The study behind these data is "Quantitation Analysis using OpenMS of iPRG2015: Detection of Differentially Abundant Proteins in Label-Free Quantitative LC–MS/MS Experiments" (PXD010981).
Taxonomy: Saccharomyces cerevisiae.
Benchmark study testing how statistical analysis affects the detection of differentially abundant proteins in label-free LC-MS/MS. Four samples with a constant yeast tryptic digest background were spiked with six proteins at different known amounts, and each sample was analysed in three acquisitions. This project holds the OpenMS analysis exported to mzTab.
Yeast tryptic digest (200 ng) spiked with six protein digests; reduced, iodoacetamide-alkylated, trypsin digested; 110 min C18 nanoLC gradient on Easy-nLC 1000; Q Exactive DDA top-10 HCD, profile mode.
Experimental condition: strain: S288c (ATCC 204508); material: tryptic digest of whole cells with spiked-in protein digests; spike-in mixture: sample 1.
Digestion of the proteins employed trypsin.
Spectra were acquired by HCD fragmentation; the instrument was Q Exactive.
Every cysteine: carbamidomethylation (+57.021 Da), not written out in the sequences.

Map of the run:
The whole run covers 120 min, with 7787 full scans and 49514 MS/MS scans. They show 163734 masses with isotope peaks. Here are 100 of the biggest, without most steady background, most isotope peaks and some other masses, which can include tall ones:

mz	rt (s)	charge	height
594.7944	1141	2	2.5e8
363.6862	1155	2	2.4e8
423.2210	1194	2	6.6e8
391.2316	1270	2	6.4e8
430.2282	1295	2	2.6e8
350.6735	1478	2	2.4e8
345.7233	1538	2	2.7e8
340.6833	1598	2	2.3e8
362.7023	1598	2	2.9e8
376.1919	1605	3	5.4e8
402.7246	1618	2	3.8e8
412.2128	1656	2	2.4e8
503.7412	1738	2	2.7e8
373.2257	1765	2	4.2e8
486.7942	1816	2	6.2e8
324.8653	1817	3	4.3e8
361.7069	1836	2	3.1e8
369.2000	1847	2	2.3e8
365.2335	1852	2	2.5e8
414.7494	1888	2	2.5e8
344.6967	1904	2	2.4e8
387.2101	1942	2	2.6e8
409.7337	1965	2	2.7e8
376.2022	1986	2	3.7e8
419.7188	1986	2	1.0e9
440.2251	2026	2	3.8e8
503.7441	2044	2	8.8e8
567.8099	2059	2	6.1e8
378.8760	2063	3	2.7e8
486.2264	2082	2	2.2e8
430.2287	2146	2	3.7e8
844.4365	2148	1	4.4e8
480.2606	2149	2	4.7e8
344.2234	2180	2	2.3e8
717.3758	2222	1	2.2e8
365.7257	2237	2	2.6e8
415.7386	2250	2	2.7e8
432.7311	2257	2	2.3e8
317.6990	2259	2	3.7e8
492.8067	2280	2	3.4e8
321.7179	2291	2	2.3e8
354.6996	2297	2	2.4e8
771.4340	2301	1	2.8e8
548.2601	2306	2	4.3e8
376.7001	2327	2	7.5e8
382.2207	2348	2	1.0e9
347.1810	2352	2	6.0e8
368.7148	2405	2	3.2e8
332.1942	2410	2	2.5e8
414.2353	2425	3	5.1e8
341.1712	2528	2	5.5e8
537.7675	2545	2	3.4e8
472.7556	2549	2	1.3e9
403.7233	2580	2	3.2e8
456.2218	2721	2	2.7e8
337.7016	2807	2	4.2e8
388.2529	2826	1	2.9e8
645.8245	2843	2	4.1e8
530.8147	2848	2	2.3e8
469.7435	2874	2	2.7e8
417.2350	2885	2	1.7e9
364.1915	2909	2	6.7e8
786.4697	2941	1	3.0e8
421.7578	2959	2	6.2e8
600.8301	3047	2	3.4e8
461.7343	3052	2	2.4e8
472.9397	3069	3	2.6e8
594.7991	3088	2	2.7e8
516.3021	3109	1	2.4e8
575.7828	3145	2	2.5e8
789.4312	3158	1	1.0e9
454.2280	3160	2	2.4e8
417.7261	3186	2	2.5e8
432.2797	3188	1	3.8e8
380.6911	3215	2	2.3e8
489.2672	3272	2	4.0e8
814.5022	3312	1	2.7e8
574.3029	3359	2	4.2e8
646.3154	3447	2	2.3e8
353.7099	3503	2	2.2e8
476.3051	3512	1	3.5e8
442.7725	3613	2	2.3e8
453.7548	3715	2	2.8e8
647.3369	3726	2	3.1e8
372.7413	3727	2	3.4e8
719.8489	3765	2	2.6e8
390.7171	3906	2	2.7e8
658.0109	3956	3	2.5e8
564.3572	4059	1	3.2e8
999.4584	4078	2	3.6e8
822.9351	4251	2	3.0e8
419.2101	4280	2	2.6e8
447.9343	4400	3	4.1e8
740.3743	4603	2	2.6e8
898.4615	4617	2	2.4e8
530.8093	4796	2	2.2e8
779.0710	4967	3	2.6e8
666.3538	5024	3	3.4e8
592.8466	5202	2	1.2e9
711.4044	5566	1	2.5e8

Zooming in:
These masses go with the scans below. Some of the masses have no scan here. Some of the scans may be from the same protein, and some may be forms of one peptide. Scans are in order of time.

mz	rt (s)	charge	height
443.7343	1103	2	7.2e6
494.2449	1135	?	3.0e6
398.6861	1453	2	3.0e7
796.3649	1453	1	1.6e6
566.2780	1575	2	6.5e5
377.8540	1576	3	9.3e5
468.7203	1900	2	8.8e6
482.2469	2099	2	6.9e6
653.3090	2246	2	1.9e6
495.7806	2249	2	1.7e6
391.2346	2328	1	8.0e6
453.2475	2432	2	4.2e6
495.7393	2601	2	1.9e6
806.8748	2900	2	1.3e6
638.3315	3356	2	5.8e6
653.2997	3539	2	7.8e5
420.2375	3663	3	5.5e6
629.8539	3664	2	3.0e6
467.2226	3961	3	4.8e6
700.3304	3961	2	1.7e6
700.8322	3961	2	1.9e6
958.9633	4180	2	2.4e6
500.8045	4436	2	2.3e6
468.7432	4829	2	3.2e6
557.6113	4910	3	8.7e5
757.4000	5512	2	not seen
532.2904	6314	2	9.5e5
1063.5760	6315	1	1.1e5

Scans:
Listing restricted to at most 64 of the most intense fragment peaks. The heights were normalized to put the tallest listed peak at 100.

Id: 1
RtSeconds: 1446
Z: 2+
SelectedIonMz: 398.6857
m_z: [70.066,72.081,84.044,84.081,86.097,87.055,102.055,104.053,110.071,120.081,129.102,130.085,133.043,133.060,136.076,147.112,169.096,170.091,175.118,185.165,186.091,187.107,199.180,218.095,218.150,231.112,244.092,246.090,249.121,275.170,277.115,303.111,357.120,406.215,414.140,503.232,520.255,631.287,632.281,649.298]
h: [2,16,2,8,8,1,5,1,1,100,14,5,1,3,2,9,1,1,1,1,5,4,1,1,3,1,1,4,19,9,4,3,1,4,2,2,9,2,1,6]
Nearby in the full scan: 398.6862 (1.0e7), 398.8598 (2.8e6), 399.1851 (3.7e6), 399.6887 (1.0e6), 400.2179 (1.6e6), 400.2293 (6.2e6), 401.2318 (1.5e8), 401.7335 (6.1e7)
Explained peaks: 147.112 [y1 +K], 218.150 [y2 +A], 275.170 [y3 +G], 406.215 [y4 +M], 520.255 [y5 +N], 649.298 [y6 +E], 277.115 [b2 +FE], 129.102 [y1-H2O], 130.085 [y1-NH3], 503.232 [y5-NH3], 631.287 [y6-H2O], 249.121 [a2], 218.095 [internal NM-CO], 244.092 [internal EN], 246.090 [internal NM], 303.111 [internal NMG], 84.044 [imm E-H2O], 84.081 [imm K-NH3], 87.055 [imm N], 102.055 [imm E], 104.053 [imm M], 120.081 [imm F]
Call: FENMGAK - 99%
From: Heat shock protein 60, mitochondrial (HSP60, P19882)

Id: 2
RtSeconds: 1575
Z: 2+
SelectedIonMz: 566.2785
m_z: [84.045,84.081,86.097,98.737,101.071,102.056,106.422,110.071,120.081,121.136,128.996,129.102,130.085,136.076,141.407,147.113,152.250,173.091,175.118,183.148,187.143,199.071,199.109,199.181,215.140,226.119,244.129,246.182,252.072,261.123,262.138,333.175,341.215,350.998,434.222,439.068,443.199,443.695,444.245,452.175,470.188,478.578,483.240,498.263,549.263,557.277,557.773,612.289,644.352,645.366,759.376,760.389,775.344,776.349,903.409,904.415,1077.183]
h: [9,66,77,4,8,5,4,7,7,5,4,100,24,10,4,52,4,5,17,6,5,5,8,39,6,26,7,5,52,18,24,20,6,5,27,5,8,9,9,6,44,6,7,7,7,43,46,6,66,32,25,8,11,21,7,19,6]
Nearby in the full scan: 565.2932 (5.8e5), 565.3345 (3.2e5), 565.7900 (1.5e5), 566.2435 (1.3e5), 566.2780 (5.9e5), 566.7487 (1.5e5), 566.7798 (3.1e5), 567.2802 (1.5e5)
Explained peaks: 147.113 [y1 +K], 262.138 [y2 +D], 333.175 [y3 +A], 434.222 [y4 +T], 644.352 [y6 +PL], 759.376 [y7 +D], 444.245 [y8^2 +K], 129.102 [y1-H2O], 130.085 [y1-NH3], 244.129 [y2-H2O], 470.188 [b4-H2O], 102.056 [a1], 557.277 [parent-H2O^2], 557.773 [parent-NH3^2], 173.091 [internal TA], 84.045 [imm E-H2O], 84.081 [imm K-NH3], 86.097 [imm L/I]
Call: EDKDPLTADK - 99%
From: Phosphatidylinositol transfer protein PDR17 (PDR17, P53844)

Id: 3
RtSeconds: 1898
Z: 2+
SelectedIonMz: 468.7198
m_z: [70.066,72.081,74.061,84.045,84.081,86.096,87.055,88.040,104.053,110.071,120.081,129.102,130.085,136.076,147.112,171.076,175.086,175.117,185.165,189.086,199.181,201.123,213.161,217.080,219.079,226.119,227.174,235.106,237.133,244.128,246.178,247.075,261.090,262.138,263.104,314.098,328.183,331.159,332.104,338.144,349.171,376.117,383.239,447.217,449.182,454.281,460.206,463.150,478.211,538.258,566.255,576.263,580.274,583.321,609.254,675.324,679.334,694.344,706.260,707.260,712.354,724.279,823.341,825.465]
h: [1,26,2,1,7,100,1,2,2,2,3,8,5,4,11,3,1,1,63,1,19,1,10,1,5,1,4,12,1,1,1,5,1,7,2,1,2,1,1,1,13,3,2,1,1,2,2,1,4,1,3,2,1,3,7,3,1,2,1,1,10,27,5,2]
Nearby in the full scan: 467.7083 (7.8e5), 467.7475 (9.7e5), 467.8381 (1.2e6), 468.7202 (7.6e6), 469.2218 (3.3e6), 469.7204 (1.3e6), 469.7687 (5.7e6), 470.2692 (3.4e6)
Explained peaks: 147.112 [y1 +K], 262.138 [y2 +D], 349.171 [y3 +S], 478.211 [y4 +E], 609.254 [y5 +M], 724.279 [y6 +D], 823.341 [y7 +V], 213.161 [b2 +LV], 328.183 [b3 +D], 129.102 [y1-H2O], 130.085 [y1-NH3], 244.128 [y2-H2O], 331.159 [y3-H2O], 706.260 [y6-H2O], 707.260 [y6-NH3], 185.165 [a2], 460.206 [parent-NH3^2], 189.086 [internal ES-CO], 217.080 [internal ES], 219.079 [internal DM-CO], 247.075 [internal DM], 261.090 [internal ME], 376.117 [internal DME], 463.150 [internal DMES], 72.081 [imm V], 84.045 [imm E-H2O], 84.081 [imm K-NH3], 86.096 [imm L/I], 88.040 [imm D], 104.053 [imm M]
Call: LVDMESDK - 99%
From: Protein GCN20 (GCN20, P43535)

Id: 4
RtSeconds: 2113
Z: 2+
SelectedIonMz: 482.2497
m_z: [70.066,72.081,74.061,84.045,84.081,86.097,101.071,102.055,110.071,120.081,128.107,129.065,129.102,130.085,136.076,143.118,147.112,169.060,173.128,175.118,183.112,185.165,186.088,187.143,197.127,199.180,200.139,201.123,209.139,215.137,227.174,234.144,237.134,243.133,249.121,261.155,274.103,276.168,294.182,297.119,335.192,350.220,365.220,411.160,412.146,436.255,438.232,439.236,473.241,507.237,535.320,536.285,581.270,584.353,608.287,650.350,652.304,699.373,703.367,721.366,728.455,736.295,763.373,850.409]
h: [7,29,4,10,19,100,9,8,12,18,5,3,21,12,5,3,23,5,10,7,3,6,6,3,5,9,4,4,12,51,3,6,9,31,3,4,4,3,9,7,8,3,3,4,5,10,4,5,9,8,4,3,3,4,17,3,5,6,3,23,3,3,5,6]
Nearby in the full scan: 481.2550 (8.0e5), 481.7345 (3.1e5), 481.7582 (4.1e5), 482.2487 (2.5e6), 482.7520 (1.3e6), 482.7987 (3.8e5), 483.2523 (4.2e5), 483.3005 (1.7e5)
Explained peaks: 147.112 [y1 +K], 234.144 [y2 +S], 335.192 [y3 +T], 507.237 [y5 +GD], 608.287 [y6 +T], 721.366 [y7 +L], 850.409 [y8 +E], 243.133 [b2 +LE], 129.102 [y1-H2O], 130.085 [y1-NH3], 703.367 [y7-H2O], 215.137 [a2], 473.241 [parent-H2O^2], 274.103 [internal TGD], 74.061 [imm T], 84.045 [imm E-H2O], 84.081 [imm K-NH3], 86.097 [imm L/I], 102.055 [imm E]
Call: LELTGDTSK - 90% / QGQDVAAFK - 5%
Another sequence also explains some of the peaks.
From: Protein GCN20 (GCN20, P43535)

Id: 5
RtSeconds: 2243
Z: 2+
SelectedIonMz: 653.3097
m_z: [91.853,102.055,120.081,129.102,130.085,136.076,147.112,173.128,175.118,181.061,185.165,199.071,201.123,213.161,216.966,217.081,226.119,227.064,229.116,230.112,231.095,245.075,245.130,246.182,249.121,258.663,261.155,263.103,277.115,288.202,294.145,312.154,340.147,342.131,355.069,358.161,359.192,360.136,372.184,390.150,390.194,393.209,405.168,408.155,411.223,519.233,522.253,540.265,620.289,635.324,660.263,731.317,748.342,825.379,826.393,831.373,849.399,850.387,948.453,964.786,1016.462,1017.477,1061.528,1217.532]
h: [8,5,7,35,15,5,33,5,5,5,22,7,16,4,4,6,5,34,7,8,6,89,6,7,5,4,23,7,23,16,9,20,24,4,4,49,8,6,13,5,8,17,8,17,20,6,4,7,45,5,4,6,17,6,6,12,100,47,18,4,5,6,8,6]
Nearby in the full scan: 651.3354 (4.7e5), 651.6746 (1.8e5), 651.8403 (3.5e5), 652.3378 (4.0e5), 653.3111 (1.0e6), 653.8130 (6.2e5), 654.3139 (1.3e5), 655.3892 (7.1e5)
Explained peaks: 147.112 [y1 +K], 261.155 [y2 +N], 390.194 [y3 +E], 519.233 [y4 +E], 620.289 [y5 +T], 748.342 [y6 +Q], 849.399 [y7 +T], 948.453 [y8 +V], 1061.528 [y9 +L], 245.075 [b2 +ED], 358.161 [b3 +L], 129.102 [y1-H2O], 130.085 [y1-NH3], 372.184 [y3-H2O], 731.317 [y6-NH3], 831.373 [y7-H2O], 227.064 [b2-H2O], 340.147 [b3-H2O], 540.265 [b5-H2O], 102.055 [a1], 217.081 [a2], 173.128 [internal VT-CO], 185.165 [internal LV-CO], 201.123 [internal VT], 213.161 [internal LV], 229.116 [internal DL], 230.112 [internal TQ], 231.095 [internal TE], 360.136 [internal TEE]
Call: EDLVTQTEENK - 99%
From: Uncharacterized protein YGR130C (YGR130C, P53278)

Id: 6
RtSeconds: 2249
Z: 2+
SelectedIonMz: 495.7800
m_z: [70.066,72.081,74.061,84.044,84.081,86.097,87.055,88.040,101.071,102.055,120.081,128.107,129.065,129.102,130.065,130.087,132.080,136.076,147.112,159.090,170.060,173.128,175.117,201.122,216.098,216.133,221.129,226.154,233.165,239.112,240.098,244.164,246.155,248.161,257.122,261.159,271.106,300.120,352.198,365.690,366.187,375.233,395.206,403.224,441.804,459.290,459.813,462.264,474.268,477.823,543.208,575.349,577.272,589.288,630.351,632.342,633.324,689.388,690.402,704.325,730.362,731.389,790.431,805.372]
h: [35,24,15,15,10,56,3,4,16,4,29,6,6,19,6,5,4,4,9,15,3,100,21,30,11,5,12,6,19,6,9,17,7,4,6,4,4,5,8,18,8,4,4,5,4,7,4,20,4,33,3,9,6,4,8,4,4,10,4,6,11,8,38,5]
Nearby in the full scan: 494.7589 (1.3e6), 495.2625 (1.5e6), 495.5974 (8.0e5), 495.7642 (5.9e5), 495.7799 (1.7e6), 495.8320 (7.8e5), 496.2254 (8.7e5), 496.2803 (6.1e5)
Explained peaks: 175.117 [y1 +R], 375.233 [y3 +TV], 462.264 [y4 +S], 575.349 [y5 +I], 689.388 [y6 +N], 790.431 [y7 +T], 201.122 [b2 +TV], 74.061 [a1], 173.128 [a2], 216.098 [internal TN], 72.081 [imm V], 86.097 [imm L/I], 87.055 [imm N]
Call: TVTNISTVR - 99%
From: Conserved oligomeric Golgi complex subunit 7 (COG7, P53195)

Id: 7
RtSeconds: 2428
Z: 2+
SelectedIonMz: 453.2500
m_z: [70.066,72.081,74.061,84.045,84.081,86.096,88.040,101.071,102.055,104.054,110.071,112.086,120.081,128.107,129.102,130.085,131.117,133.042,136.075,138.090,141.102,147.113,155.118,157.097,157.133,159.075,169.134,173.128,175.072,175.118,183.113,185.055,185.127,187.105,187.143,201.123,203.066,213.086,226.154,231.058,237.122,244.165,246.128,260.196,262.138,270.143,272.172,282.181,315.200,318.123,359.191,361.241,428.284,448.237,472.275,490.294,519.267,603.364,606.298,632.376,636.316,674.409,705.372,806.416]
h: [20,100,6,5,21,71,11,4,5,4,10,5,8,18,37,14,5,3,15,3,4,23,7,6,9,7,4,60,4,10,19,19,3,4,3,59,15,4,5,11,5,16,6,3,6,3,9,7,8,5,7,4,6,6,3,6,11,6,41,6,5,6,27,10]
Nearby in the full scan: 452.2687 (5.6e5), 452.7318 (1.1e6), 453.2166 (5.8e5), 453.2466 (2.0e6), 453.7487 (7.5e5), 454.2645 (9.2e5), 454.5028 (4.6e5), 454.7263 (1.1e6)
Explained peaks: 175.118 [y1 +R], 448.237 [y3 +IC], 519.267 [y4 +A], 606.298 [y5 +S], 705.372 [y6 +V], 806.416 [y7 +T], 201.123 [b2 +VT], 318.123 [y2-NH3], 183.113 [b2-H2O], 282.181 [b3-H2O], 173.128 [a2], 157.133 [internal AI-CO], 159.075 [internal SA], 185.127 [internal AI], 187.105 [internal VS], 359.191 [internal TVSA], 72.081 [imm V], 74.061 [imm T], 86.096 [imm L/I], 112.086 [imm R-NH3], 133.042 [imm C(cam)]
Call: VTVSAICR - 90%
From: U3 small nucleolar ribonucleoprotein protein IMP3 (IMP3, P32899)

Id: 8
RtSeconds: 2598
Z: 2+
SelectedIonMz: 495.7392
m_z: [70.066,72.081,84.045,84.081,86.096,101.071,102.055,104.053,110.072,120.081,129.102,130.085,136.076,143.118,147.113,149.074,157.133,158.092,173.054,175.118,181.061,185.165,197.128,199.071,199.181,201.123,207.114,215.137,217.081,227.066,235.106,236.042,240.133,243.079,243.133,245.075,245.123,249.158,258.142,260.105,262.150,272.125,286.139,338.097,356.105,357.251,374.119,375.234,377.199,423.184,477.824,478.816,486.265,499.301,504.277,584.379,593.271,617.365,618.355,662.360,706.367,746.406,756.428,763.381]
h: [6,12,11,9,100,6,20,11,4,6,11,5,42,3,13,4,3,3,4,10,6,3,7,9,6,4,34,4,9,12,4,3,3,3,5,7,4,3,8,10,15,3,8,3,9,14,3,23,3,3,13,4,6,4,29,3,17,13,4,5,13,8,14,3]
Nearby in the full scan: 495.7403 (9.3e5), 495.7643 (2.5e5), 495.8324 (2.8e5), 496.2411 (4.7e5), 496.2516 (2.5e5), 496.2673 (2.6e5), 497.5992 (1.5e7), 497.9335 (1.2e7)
Explained peaks: 175.118 [y1 +R], 262.150 [y2 +S], 375.234 [y3 +L], 504.277 [y4 +E], 617.365 [y5 +L], 746.406 [y6 +E], 245.075 [b2 +ED], 374.119 [b3 +E], 158.092 [y1-NH3], 245.123 [y2-NH3], 486.265 [y4-H2O], 227.066 [b2-H2O], 356.105 [b3-H2O], 102.055 [a1], 217.081 [a2], 201.123 [internal LS], 215.137 [internal EL-CO], 243.133 [internal EL], 84.045 [imm E-H2O], 86.096 [imm L/I]
Call: EDELELSR - 99%
From: AP-3 complex subunit delta (APL5, Q08951)

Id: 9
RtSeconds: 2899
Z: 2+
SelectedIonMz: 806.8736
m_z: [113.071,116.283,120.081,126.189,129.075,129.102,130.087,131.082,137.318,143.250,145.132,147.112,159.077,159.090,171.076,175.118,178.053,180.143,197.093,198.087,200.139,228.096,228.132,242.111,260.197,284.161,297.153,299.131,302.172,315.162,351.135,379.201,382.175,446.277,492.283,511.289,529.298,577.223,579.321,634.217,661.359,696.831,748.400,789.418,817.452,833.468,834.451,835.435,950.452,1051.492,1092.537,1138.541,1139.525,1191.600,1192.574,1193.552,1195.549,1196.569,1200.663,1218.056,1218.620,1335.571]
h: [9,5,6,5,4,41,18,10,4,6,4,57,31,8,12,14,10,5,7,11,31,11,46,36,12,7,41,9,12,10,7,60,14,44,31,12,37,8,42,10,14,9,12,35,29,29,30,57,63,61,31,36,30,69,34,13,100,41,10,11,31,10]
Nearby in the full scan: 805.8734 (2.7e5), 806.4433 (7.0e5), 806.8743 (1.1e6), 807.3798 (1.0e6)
Explained peaks: 147.112 [y1 +K], 260.197 [y2 +L], 446.277 [y3 +W], 661.359 [y5 +SQ], 748.400 [y6 +S], 835.435 [y7 +S], 950.452 [y8 +D], 1051.492 [y9 +T], 1138.541 [y10 +S], 1195.549 [y11 +G], 159.077 [b2 +AS], 129.102 [y1-H2O], 130.087 [y1-NH3], 242.111 [b3-H2O], 299.131 [b4-H2O], 1335.571 [b14-H2O], 131.082 [a2], 159.090 [imm W]
Call: ASTGTGSTDSSSQWLK - 99%
From: D-lactate dehydrogenase [cytochrome] 1, mitochondrial (DLD1, P32891)

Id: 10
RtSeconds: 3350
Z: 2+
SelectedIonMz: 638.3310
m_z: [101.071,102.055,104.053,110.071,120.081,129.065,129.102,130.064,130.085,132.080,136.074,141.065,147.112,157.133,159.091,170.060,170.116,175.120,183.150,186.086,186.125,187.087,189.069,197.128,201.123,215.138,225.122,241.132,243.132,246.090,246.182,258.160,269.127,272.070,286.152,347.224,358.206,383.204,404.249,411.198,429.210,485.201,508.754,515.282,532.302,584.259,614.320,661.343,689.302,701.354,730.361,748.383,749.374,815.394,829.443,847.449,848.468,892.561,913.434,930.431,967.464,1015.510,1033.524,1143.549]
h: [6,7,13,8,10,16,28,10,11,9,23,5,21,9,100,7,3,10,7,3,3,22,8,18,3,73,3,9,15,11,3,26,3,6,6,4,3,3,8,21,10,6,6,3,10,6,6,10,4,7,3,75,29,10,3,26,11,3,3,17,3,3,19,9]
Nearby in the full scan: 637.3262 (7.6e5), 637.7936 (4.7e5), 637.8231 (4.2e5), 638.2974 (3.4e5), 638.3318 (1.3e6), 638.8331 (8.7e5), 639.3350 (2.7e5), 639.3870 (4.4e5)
Explained peaks: 147.112 [y1 +K], 246.182 [y2 +V], 347.224 [y3 +T], 404.249 [y4 +G], 532.302 [y5 +Q], 661.343 [y6 +E], 748.383 [y7 +S], 847.449 [y8 +V], 1033.524 [y9 +W], 243.132 [b2 +EI], 429.210 [b3 +W], 129.102 [y1-H2O], 130.085 [y1-NH3], 515.282 [y5-NH3], 730.361 [y7-H2O], 829.443 [y8-H2O], 1015.510 [y9-H2O], 508.754 [y9-NH3^2], 225.122 [b2-H2O], 411.198 [b3-H2O], 102.055 [a1], 215.138 [a2], 186.086 [internal QG], 201.123 [internal TV], 258.160 [internal WV-CO], 286.152 [internal WV], 101.071 [imm Q], 159.091 [imm W]
Call: EIWVSEQGTVK - 99%
From: Protein GCN20 (GCN20, P43535)

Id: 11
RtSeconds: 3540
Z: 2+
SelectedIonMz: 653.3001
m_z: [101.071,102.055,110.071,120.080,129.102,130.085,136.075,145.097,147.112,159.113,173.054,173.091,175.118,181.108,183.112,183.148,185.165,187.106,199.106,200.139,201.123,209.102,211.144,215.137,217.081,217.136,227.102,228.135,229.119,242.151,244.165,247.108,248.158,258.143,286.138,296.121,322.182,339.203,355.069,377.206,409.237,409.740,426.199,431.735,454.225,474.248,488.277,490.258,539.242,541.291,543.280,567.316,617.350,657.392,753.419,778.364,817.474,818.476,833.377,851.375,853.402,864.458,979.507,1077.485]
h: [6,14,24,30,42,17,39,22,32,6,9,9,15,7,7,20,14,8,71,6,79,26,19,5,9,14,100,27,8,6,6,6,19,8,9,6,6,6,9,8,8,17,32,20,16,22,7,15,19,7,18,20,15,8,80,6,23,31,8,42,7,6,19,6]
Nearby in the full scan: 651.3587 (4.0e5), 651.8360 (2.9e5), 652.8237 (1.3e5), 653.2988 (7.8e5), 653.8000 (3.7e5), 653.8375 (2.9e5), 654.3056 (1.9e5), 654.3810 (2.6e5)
Explained peaks: none
Call: unassigned

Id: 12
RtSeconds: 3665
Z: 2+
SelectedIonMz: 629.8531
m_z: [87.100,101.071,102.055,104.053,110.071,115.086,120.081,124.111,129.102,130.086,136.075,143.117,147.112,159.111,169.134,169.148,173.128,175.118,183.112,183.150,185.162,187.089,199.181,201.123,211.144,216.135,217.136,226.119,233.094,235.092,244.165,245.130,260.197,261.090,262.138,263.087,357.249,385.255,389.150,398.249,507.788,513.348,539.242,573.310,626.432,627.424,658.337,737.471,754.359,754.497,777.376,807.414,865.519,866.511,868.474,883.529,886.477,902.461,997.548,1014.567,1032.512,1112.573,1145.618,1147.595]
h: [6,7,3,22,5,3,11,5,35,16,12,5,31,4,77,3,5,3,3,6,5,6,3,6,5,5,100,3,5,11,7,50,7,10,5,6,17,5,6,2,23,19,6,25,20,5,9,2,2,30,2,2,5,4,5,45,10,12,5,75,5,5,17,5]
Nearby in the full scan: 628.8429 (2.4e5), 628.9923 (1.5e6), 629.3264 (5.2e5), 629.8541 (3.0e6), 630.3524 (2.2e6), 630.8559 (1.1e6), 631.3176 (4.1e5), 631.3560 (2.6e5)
Explained peaks: 147.112 [y1 +K], 260.197 [y2 +L], 357.249 [y3 +P], 513.348 [y4 +R], 626.432 [y5 +L], 754.497 [y6 +Q], 883.529 [y7 +E], 1014.567 [y8 +M], 507.788 [y8^2], 1145.618 [y9 +M], 573.310 [y9^2], 245.130 [b2 +IM], 902.461 [b7], 1112.573 [b9 +PL], 129.102 [y1-H2O], 130.086 [y1-NH3], 737.471 [y6-NH3], 865.519 [y7-H2O], 866.511 [y7-NH3], 997.548 [y8-NH3], 217.136 [a2], 183.150 [internal PL-CO], 211.144 [internal PL], 233.094 [internal ME-CO], 235.092 [internal MM-CO], 261.090 [internal ME], 263.087 [internal MM], 389.150 [internal MEQ], 398.249 [internal QLR], 101.071 [imm Q], 102.055 [imm E], 104.053 [imm M]
Call: IMMEQLRPLK - 99%
From: Protein GCN20 (GCN20, P43535)

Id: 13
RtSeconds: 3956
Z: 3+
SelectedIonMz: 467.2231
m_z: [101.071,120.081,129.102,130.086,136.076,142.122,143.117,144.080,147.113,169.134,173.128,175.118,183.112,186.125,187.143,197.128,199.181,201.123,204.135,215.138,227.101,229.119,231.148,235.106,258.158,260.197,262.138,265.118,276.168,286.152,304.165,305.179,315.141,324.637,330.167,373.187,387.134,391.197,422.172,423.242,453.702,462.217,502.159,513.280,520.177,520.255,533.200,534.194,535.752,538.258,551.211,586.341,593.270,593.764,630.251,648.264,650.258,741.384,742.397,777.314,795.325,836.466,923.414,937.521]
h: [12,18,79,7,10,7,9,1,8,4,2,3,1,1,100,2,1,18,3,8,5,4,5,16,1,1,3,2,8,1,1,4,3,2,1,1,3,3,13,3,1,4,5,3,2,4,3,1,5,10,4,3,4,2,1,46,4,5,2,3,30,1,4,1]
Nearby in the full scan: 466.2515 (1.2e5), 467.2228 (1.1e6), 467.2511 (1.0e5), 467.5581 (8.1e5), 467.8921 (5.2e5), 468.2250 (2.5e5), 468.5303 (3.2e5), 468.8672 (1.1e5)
Explained peaks: 147.113 [y1 +K], 262.138 [y2 +D], 422.172 [y3 +C], 551.211 [y4 +E], 648.264 [y5 +P], 324.637 [y5^2], 795.325 [y6 +F], 923.414 [y7 +K], 462.217 [y7^2], 535.752 [y8^2 +F], 593.270 [y9^2 +D], 215.138 [b2 +TI], 330.167 [b3 +D], 129.102 [y1-H2O], 130.086 [y1-NH3], 533.200 [y4-H2O], 534.194 [y4-NH3], 630.251 [y5-H2O], 777.314 [y6-H2O], 453.702 [y7-NH3^2], 197.128 [b2-H2O], 187.143 [a2], 201.123 [internal ID-CO], 227.101 [internal PE], 229.119 [internal ID], 276.168 [internal FK], 387.134 [internal PEC], 391.197 [internal DFK], 502.159 [internal PECD], 120.081 [imm F]
Call: TIDFKFPECDK - 99%
From: Protein GCN20 (GCN20, P43535)

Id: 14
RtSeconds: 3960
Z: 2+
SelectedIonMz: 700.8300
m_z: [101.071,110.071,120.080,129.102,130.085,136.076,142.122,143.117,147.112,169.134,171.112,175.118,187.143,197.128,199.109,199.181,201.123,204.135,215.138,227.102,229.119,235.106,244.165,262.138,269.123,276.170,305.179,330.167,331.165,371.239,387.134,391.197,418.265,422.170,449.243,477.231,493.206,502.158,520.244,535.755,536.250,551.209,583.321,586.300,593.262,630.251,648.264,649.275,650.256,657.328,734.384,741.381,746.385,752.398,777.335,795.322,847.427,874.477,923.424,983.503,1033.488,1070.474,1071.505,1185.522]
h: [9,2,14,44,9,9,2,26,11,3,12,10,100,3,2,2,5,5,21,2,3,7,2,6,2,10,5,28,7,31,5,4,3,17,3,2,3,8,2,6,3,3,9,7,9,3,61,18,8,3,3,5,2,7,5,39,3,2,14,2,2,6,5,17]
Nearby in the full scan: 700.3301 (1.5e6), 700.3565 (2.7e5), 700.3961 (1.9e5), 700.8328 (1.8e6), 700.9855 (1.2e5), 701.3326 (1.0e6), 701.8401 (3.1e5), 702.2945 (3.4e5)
Explained peaks: 147.112 [y1 +K], 262.138 [y2 +D], 422.170 [y3 +C], 551.209 [y4 +E], 648.264 [y5 +P], 795.322 [y6 +F], 923.424 [y7 +K], 535.755 [y8^2 +F], 1185.522 [y9 +D], 593.262 [y9^2], 215.138 [b2 +TI], 330.167 [b3 +D], 477.231 [b4 +F], 752.398 [b6 +KF], 129.102 [y1-H2O], 130.085 [y1-NH3], 630.251 [y5-H2O], 197.128 [b2-H2O], 734.384 [b6-H2O], 187.143 [a2], 199.109 [internal PE-CO], 201.123 [internal ID-CO], 227.102 [internal PE], 229.119 [internal ID], 276.170 [internal FK], 387.134 [internal PEC], 391.197 [internal DFK], 502.158 [internal PECD], 120.080 [imm F]
Call: TIDFKFPECDK isolated at M+1 - 99%
From: Protein GCN20 (GCN20, P43535)

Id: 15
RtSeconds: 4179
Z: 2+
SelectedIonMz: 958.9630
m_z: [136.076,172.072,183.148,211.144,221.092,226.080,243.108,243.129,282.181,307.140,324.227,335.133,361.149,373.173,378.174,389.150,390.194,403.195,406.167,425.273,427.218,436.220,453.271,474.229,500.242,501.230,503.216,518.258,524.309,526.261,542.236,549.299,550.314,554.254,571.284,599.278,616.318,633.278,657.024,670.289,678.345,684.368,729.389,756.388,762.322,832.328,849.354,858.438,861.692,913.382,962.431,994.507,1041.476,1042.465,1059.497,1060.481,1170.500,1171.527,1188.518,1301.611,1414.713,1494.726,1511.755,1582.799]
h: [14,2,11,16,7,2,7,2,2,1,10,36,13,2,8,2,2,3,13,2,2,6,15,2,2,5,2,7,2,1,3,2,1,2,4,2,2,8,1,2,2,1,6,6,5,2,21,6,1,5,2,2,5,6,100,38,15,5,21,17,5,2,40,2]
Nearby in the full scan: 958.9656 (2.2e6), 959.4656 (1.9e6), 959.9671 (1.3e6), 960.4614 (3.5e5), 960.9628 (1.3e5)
Explained peaks: 390.194 [y3 +NEK], 518.258 [y4 +Q], 633.278 [y5 +D], 762.322 [y6 +E], 849.354 [y7 +S], 962.431 [y8 +I], 1059.497 [y9 +P], 1188.518 [y10 +E], 1301.611 [y11 +L], 1414.713 [y12 +L], 1511.755 [y13 +P], 756.388 [y13^2], 1582.799 [y14 +A], 221.092 [b2 +YG], 335.133 [b3 +N], 406.167 [b4 +A], 503.216 [b5 +P], 616.318 [b6 +L], 729.389 [b7 +L], 858.438 [b8 +E], 373.173 [y3-NH3], 500.242 [y4-H2O], 501.230 [y4-NH3], 832.328 [y7-NH3], 1041.476 [y9-H2O], 1042.465 [y9-NH3], 1171.527 [y10-NH3], 1494.726 [y13-NH3], 389.150 [b4-NH3], 599.278 [b6-NH3], 307.140 [a3], 378.174 [a4], 172.072 [internal GN], 183.148 [internal PL-CO], 211.144 [internal PL], 243.108 [internal QN], 282.181 [internal APL], 324.227 [internal PLL], 427.218 [internal EPIS], 453.271 [internal PLLE], 136.076 [imm Y]
Call: YGNAPLLEPISEDQNEK - 99%
From: Phosphatidylinositol transfer protein PDR17 (PDR17, P53844)

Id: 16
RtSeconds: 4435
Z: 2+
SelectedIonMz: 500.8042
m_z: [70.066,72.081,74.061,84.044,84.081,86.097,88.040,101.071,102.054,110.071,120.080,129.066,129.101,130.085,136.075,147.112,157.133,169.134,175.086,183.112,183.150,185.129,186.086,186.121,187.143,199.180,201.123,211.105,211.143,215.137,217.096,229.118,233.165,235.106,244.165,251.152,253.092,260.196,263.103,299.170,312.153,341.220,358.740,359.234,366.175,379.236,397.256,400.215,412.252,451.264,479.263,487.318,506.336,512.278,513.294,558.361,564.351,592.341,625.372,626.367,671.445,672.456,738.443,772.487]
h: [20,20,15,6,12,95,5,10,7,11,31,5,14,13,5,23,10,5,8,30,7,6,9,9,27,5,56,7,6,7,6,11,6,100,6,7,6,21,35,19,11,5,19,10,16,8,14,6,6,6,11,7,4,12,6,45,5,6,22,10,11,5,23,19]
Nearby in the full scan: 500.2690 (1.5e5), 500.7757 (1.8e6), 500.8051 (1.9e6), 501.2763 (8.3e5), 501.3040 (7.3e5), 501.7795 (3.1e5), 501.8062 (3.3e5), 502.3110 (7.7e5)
Explained peaks: 147.112 [y1 +K], 260.196 [y2 +I], 487.318 [y4 +NI], 244.165 [y4^2], 558.361 [y5 +A], 671.445 [y6 +I], 772.487 [y7 +T], 229.118 [b2 +EV], 129.101 [y1-H2O], 130.085 [y1-NH3], 211.105 [b2-H2O], 312.153 [b3-H2O], 102.054 [a1], 201.123 [a2], 299.170 [internal IAN], 341.220 [internal NII], 400.215 [internal TIAN], 412.252 [internal IANI], 72.081 [imm V], 74.061 [imm T], 84.044 [imm E-H2O], 84.081 [imm K-NH3], 86.097 [imm L/I]
Call: EVTIANIIK - 99%
From: AP-3 complex subunit delta (APL5, Q08951)

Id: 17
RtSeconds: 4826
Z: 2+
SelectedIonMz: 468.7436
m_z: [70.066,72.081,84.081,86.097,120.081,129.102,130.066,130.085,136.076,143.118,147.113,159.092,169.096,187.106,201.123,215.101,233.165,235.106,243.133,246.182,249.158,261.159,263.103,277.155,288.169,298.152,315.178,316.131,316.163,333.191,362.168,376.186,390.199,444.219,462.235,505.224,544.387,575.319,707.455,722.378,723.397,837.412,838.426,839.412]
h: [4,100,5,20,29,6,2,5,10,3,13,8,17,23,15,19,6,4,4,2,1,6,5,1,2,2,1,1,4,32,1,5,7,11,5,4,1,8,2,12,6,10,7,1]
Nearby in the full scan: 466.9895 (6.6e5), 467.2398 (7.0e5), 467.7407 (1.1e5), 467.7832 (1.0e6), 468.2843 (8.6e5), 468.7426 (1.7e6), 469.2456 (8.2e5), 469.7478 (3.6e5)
Explained peaks: 147.113 [y1 +K], 333.191 [y2 +W], 462.235 [y3 +E], 575.319 [y4 +L], 722.378 [y5 +F], 837.412 [y6 +D], 215.101 [b2 +VD], 362.168 [b3 +F], 129.102 [y1-H2O], 130.085 [y1-NH3], 315.178 [y2-H2O], 316.163 [y2-NH3], 444.219 [y3-H2O], 187.106 [a2], 233.165 [internal FL-CO], 235.106 [internal DF-CO], 243.133 [internal LE], 261.159 [internal FL], 263.103 [internal DF], 316.131 [internal EW], 376.186 [internal DFL], 390.199 [internal FLE], 505.224 [internal DFLE], 72.081 [imm V], 84.081 [imm K-NH3], 86.097 [imm L/I], 120.081 [imm F], 159.092 [imm W]
Call: VDFLEWK - 99%
From: U3 small nucleolar ribonucleoprotein protein IMP3 (IMP3, P32899)

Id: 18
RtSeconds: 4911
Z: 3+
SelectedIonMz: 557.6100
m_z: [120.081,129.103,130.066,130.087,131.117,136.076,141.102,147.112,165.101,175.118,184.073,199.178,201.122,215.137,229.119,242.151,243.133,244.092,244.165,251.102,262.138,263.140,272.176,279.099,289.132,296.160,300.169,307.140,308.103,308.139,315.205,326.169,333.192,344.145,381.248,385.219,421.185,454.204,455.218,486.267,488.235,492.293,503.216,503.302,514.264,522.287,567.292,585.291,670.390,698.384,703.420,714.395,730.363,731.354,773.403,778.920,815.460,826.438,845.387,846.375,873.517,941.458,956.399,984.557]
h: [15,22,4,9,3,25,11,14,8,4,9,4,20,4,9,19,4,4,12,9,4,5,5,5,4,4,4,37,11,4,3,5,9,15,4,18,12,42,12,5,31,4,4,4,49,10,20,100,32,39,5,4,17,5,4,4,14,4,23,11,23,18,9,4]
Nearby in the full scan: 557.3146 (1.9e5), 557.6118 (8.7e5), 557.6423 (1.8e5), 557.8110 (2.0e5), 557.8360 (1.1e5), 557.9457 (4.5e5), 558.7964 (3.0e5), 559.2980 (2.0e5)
Explained peaks: 147.112 [y1 +K], 307.140 [y2 +C], 454.204 [y3 +F], 567.292 [y4 +I], 730.363 [y5 +Y], 845.387 [y6 +D], 385.219 [b3 +RLD], 514.264 [b4 +E], 585.291 [b5 +A], 698.384 [b6 +L], 826.438 [b7 +Q], 941.458 [b8 +D], 129.103 [y1-H2O], 130.087 [y1-NH3], 289.132 [y2-H2O], 486.267 [a4], 670.390 [a6], 201.122 [internal LD-CO], 229.119 [internal LD], 242.151 [internal LQ], 244.092 [internal QD], 308.103 [internal FC], 120.081 [imm F], 136.076 [imm Y]
Call: RLDEALQDYIFCK - 99%
From: Peptidyl-prolyl cis-trans isomerase CYP7 (CPR7, P47103)

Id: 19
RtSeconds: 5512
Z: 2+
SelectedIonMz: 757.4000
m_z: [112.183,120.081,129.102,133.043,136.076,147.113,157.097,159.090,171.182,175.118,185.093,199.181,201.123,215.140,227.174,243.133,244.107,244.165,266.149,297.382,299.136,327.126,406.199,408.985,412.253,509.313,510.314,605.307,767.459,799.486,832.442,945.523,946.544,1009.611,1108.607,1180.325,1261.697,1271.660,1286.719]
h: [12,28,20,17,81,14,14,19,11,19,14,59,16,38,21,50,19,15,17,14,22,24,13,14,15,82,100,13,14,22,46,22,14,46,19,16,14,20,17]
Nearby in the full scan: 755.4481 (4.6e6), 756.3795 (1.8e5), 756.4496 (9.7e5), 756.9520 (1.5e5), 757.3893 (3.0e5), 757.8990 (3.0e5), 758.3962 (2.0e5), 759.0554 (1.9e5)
Explained peaks: 175.118 [y1 +R], 832.442 [y8], 945.523 [y9 +L], 1108.607 [y10 +Y], 1271.660 [y11 +Y], 243.133 [b2 +LE], 406.199 [b3 +Y], 215.140 [a2], 136.076 [imm Y]
Call: LEYYLDTLASAVR - 90%
From: Conserved oligomeric Golgi complex subunit 7 (COG7, P53195)

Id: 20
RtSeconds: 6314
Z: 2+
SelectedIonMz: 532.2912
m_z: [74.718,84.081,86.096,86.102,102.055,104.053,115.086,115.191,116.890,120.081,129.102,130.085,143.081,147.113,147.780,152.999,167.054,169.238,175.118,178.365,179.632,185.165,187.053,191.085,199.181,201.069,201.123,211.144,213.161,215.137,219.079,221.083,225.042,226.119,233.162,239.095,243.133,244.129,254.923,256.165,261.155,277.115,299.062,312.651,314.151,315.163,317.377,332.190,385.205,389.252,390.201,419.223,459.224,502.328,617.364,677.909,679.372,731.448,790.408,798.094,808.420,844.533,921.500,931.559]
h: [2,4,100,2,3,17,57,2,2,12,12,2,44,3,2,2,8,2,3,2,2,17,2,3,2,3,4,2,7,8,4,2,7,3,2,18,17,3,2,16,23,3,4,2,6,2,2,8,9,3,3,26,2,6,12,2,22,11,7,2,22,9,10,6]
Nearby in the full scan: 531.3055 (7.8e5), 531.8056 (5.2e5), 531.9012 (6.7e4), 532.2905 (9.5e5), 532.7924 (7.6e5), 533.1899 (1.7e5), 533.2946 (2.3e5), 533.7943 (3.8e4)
Explained peaks: 147.113 [y1 +K], 261.155 [y2 +N], 332.190 [y3 +A], 419.223 [y4 +S], 679.372 [y6 +FL], 808.420 [y7 +E], 921.500 [y8 +I], 143.081 [b1 +[+43.0058]-V], 256.165 [b2 +I], 385.205 [b3 +E], 129.102 [y1-H2O], 130.085 [y1-NH3], 244.129 [y2-NH3], 315.163 [y3-NH3], 790.408 [y7-H2O], 115.086 [a1], 201.123 [internal LS], 215.137 [internal IE-CO], 243.133 [internal IE], 277.115 [internal EF], 390.201 [internal IEF], 84.081 [imm K-NH3], 86.096 [imm L/I], 102.055 [imm E], 120.081 [imm F]
Call: [+43.0058]-VIEFLSANK - 90%
From: Heat shock protein 60, mitochondrial (HSP60, P19882)

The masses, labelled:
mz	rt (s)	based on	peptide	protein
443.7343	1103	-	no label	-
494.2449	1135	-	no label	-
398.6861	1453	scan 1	FENMGAK	HSP60
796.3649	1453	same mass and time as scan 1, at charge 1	FENMGAK	HSP60
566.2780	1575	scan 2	EDKDPLTADK	PDR17
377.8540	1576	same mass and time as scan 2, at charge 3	EDKDPLTADK	PDR17
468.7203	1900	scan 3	LVDMESDK	GCN20
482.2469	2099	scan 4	LELTGDTSK	GCN20
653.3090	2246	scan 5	EDLVTQTEENK	YGR130C
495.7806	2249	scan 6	TVTNISTVR	COG7
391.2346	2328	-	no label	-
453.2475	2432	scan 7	VTVSAICR	IMP3
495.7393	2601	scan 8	EDELELSR	APL5
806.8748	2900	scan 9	ASTGTGSTDSSSQWLK	DLD1
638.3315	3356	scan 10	EIWVSEQGTVK	GCN20
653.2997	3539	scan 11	no label	-
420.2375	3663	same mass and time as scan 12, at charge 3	IMMEQLRPLK	GCN20
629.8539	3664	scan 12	IMMEQLRPLK	GCN20
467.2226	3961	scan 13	TIDFKFPECDK	GCN20
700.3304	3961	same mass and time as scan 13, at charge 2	TIDFKFPECDK	GCN20
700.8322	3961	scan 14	TIDFKFPECDK isolated at M+1	GCN20
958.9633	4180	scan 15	YGNAPLLEPISEDQNEK	PDR17
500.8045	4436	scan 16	EVTIANIIK	APL5
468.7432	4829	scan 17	VDFLEWK	IMP3
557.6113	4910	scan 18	RLDEALQDYIFCK	CPR7
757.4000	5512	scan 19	LEYYLDTLASAVR	COG7
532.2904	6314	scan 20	[+43.0058]-VIEFLSANK	HSP60
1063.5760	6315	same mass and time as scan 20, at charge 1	[+43.0058]-VIEFLSANK	HSP60

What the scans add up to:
- Scans 1 and 20: 2 peptides of Heat shock protein 60, mitochondrial (HSP60, P19882). These scans cover residues 87-93 and 148-156 of its 572 residues.
- Scans 2 and 15: 2 peptides of Phosphatidylinositol transfer protein PDR17 (PDR17, P53844). These scans cover residues 33-49 and 130-139 of its 350 residues.
- Scans 3, 4, 10, 12, 13 and 14: 5 peptides of Protein GCN20 (GCN20, P43535). These scans cover residues 88-96, 335-342, 516-526, 577-586 and 716-726 of its 752 residues.
- Scans 6 and 19: 2 peptides of Conserved oligomeric Golgi complex subunit 7 (COG7, P53195). These scans cover residues 110-122 and 174-182 of its 279 residues.
- Scans 7 and 17: 2 peptides of U3 small nucleolar ribonucleoprotein protein IMP3 (IMP3, P32899). These scans cover residues 16-22 and 101-108 of its 183 residues.
- Scans 8 and 16: 2 peptides of AP-3 complex subunit delta (APL5, Q08951). These scans cover residues 489-497 and 866-873 of its 932 residues.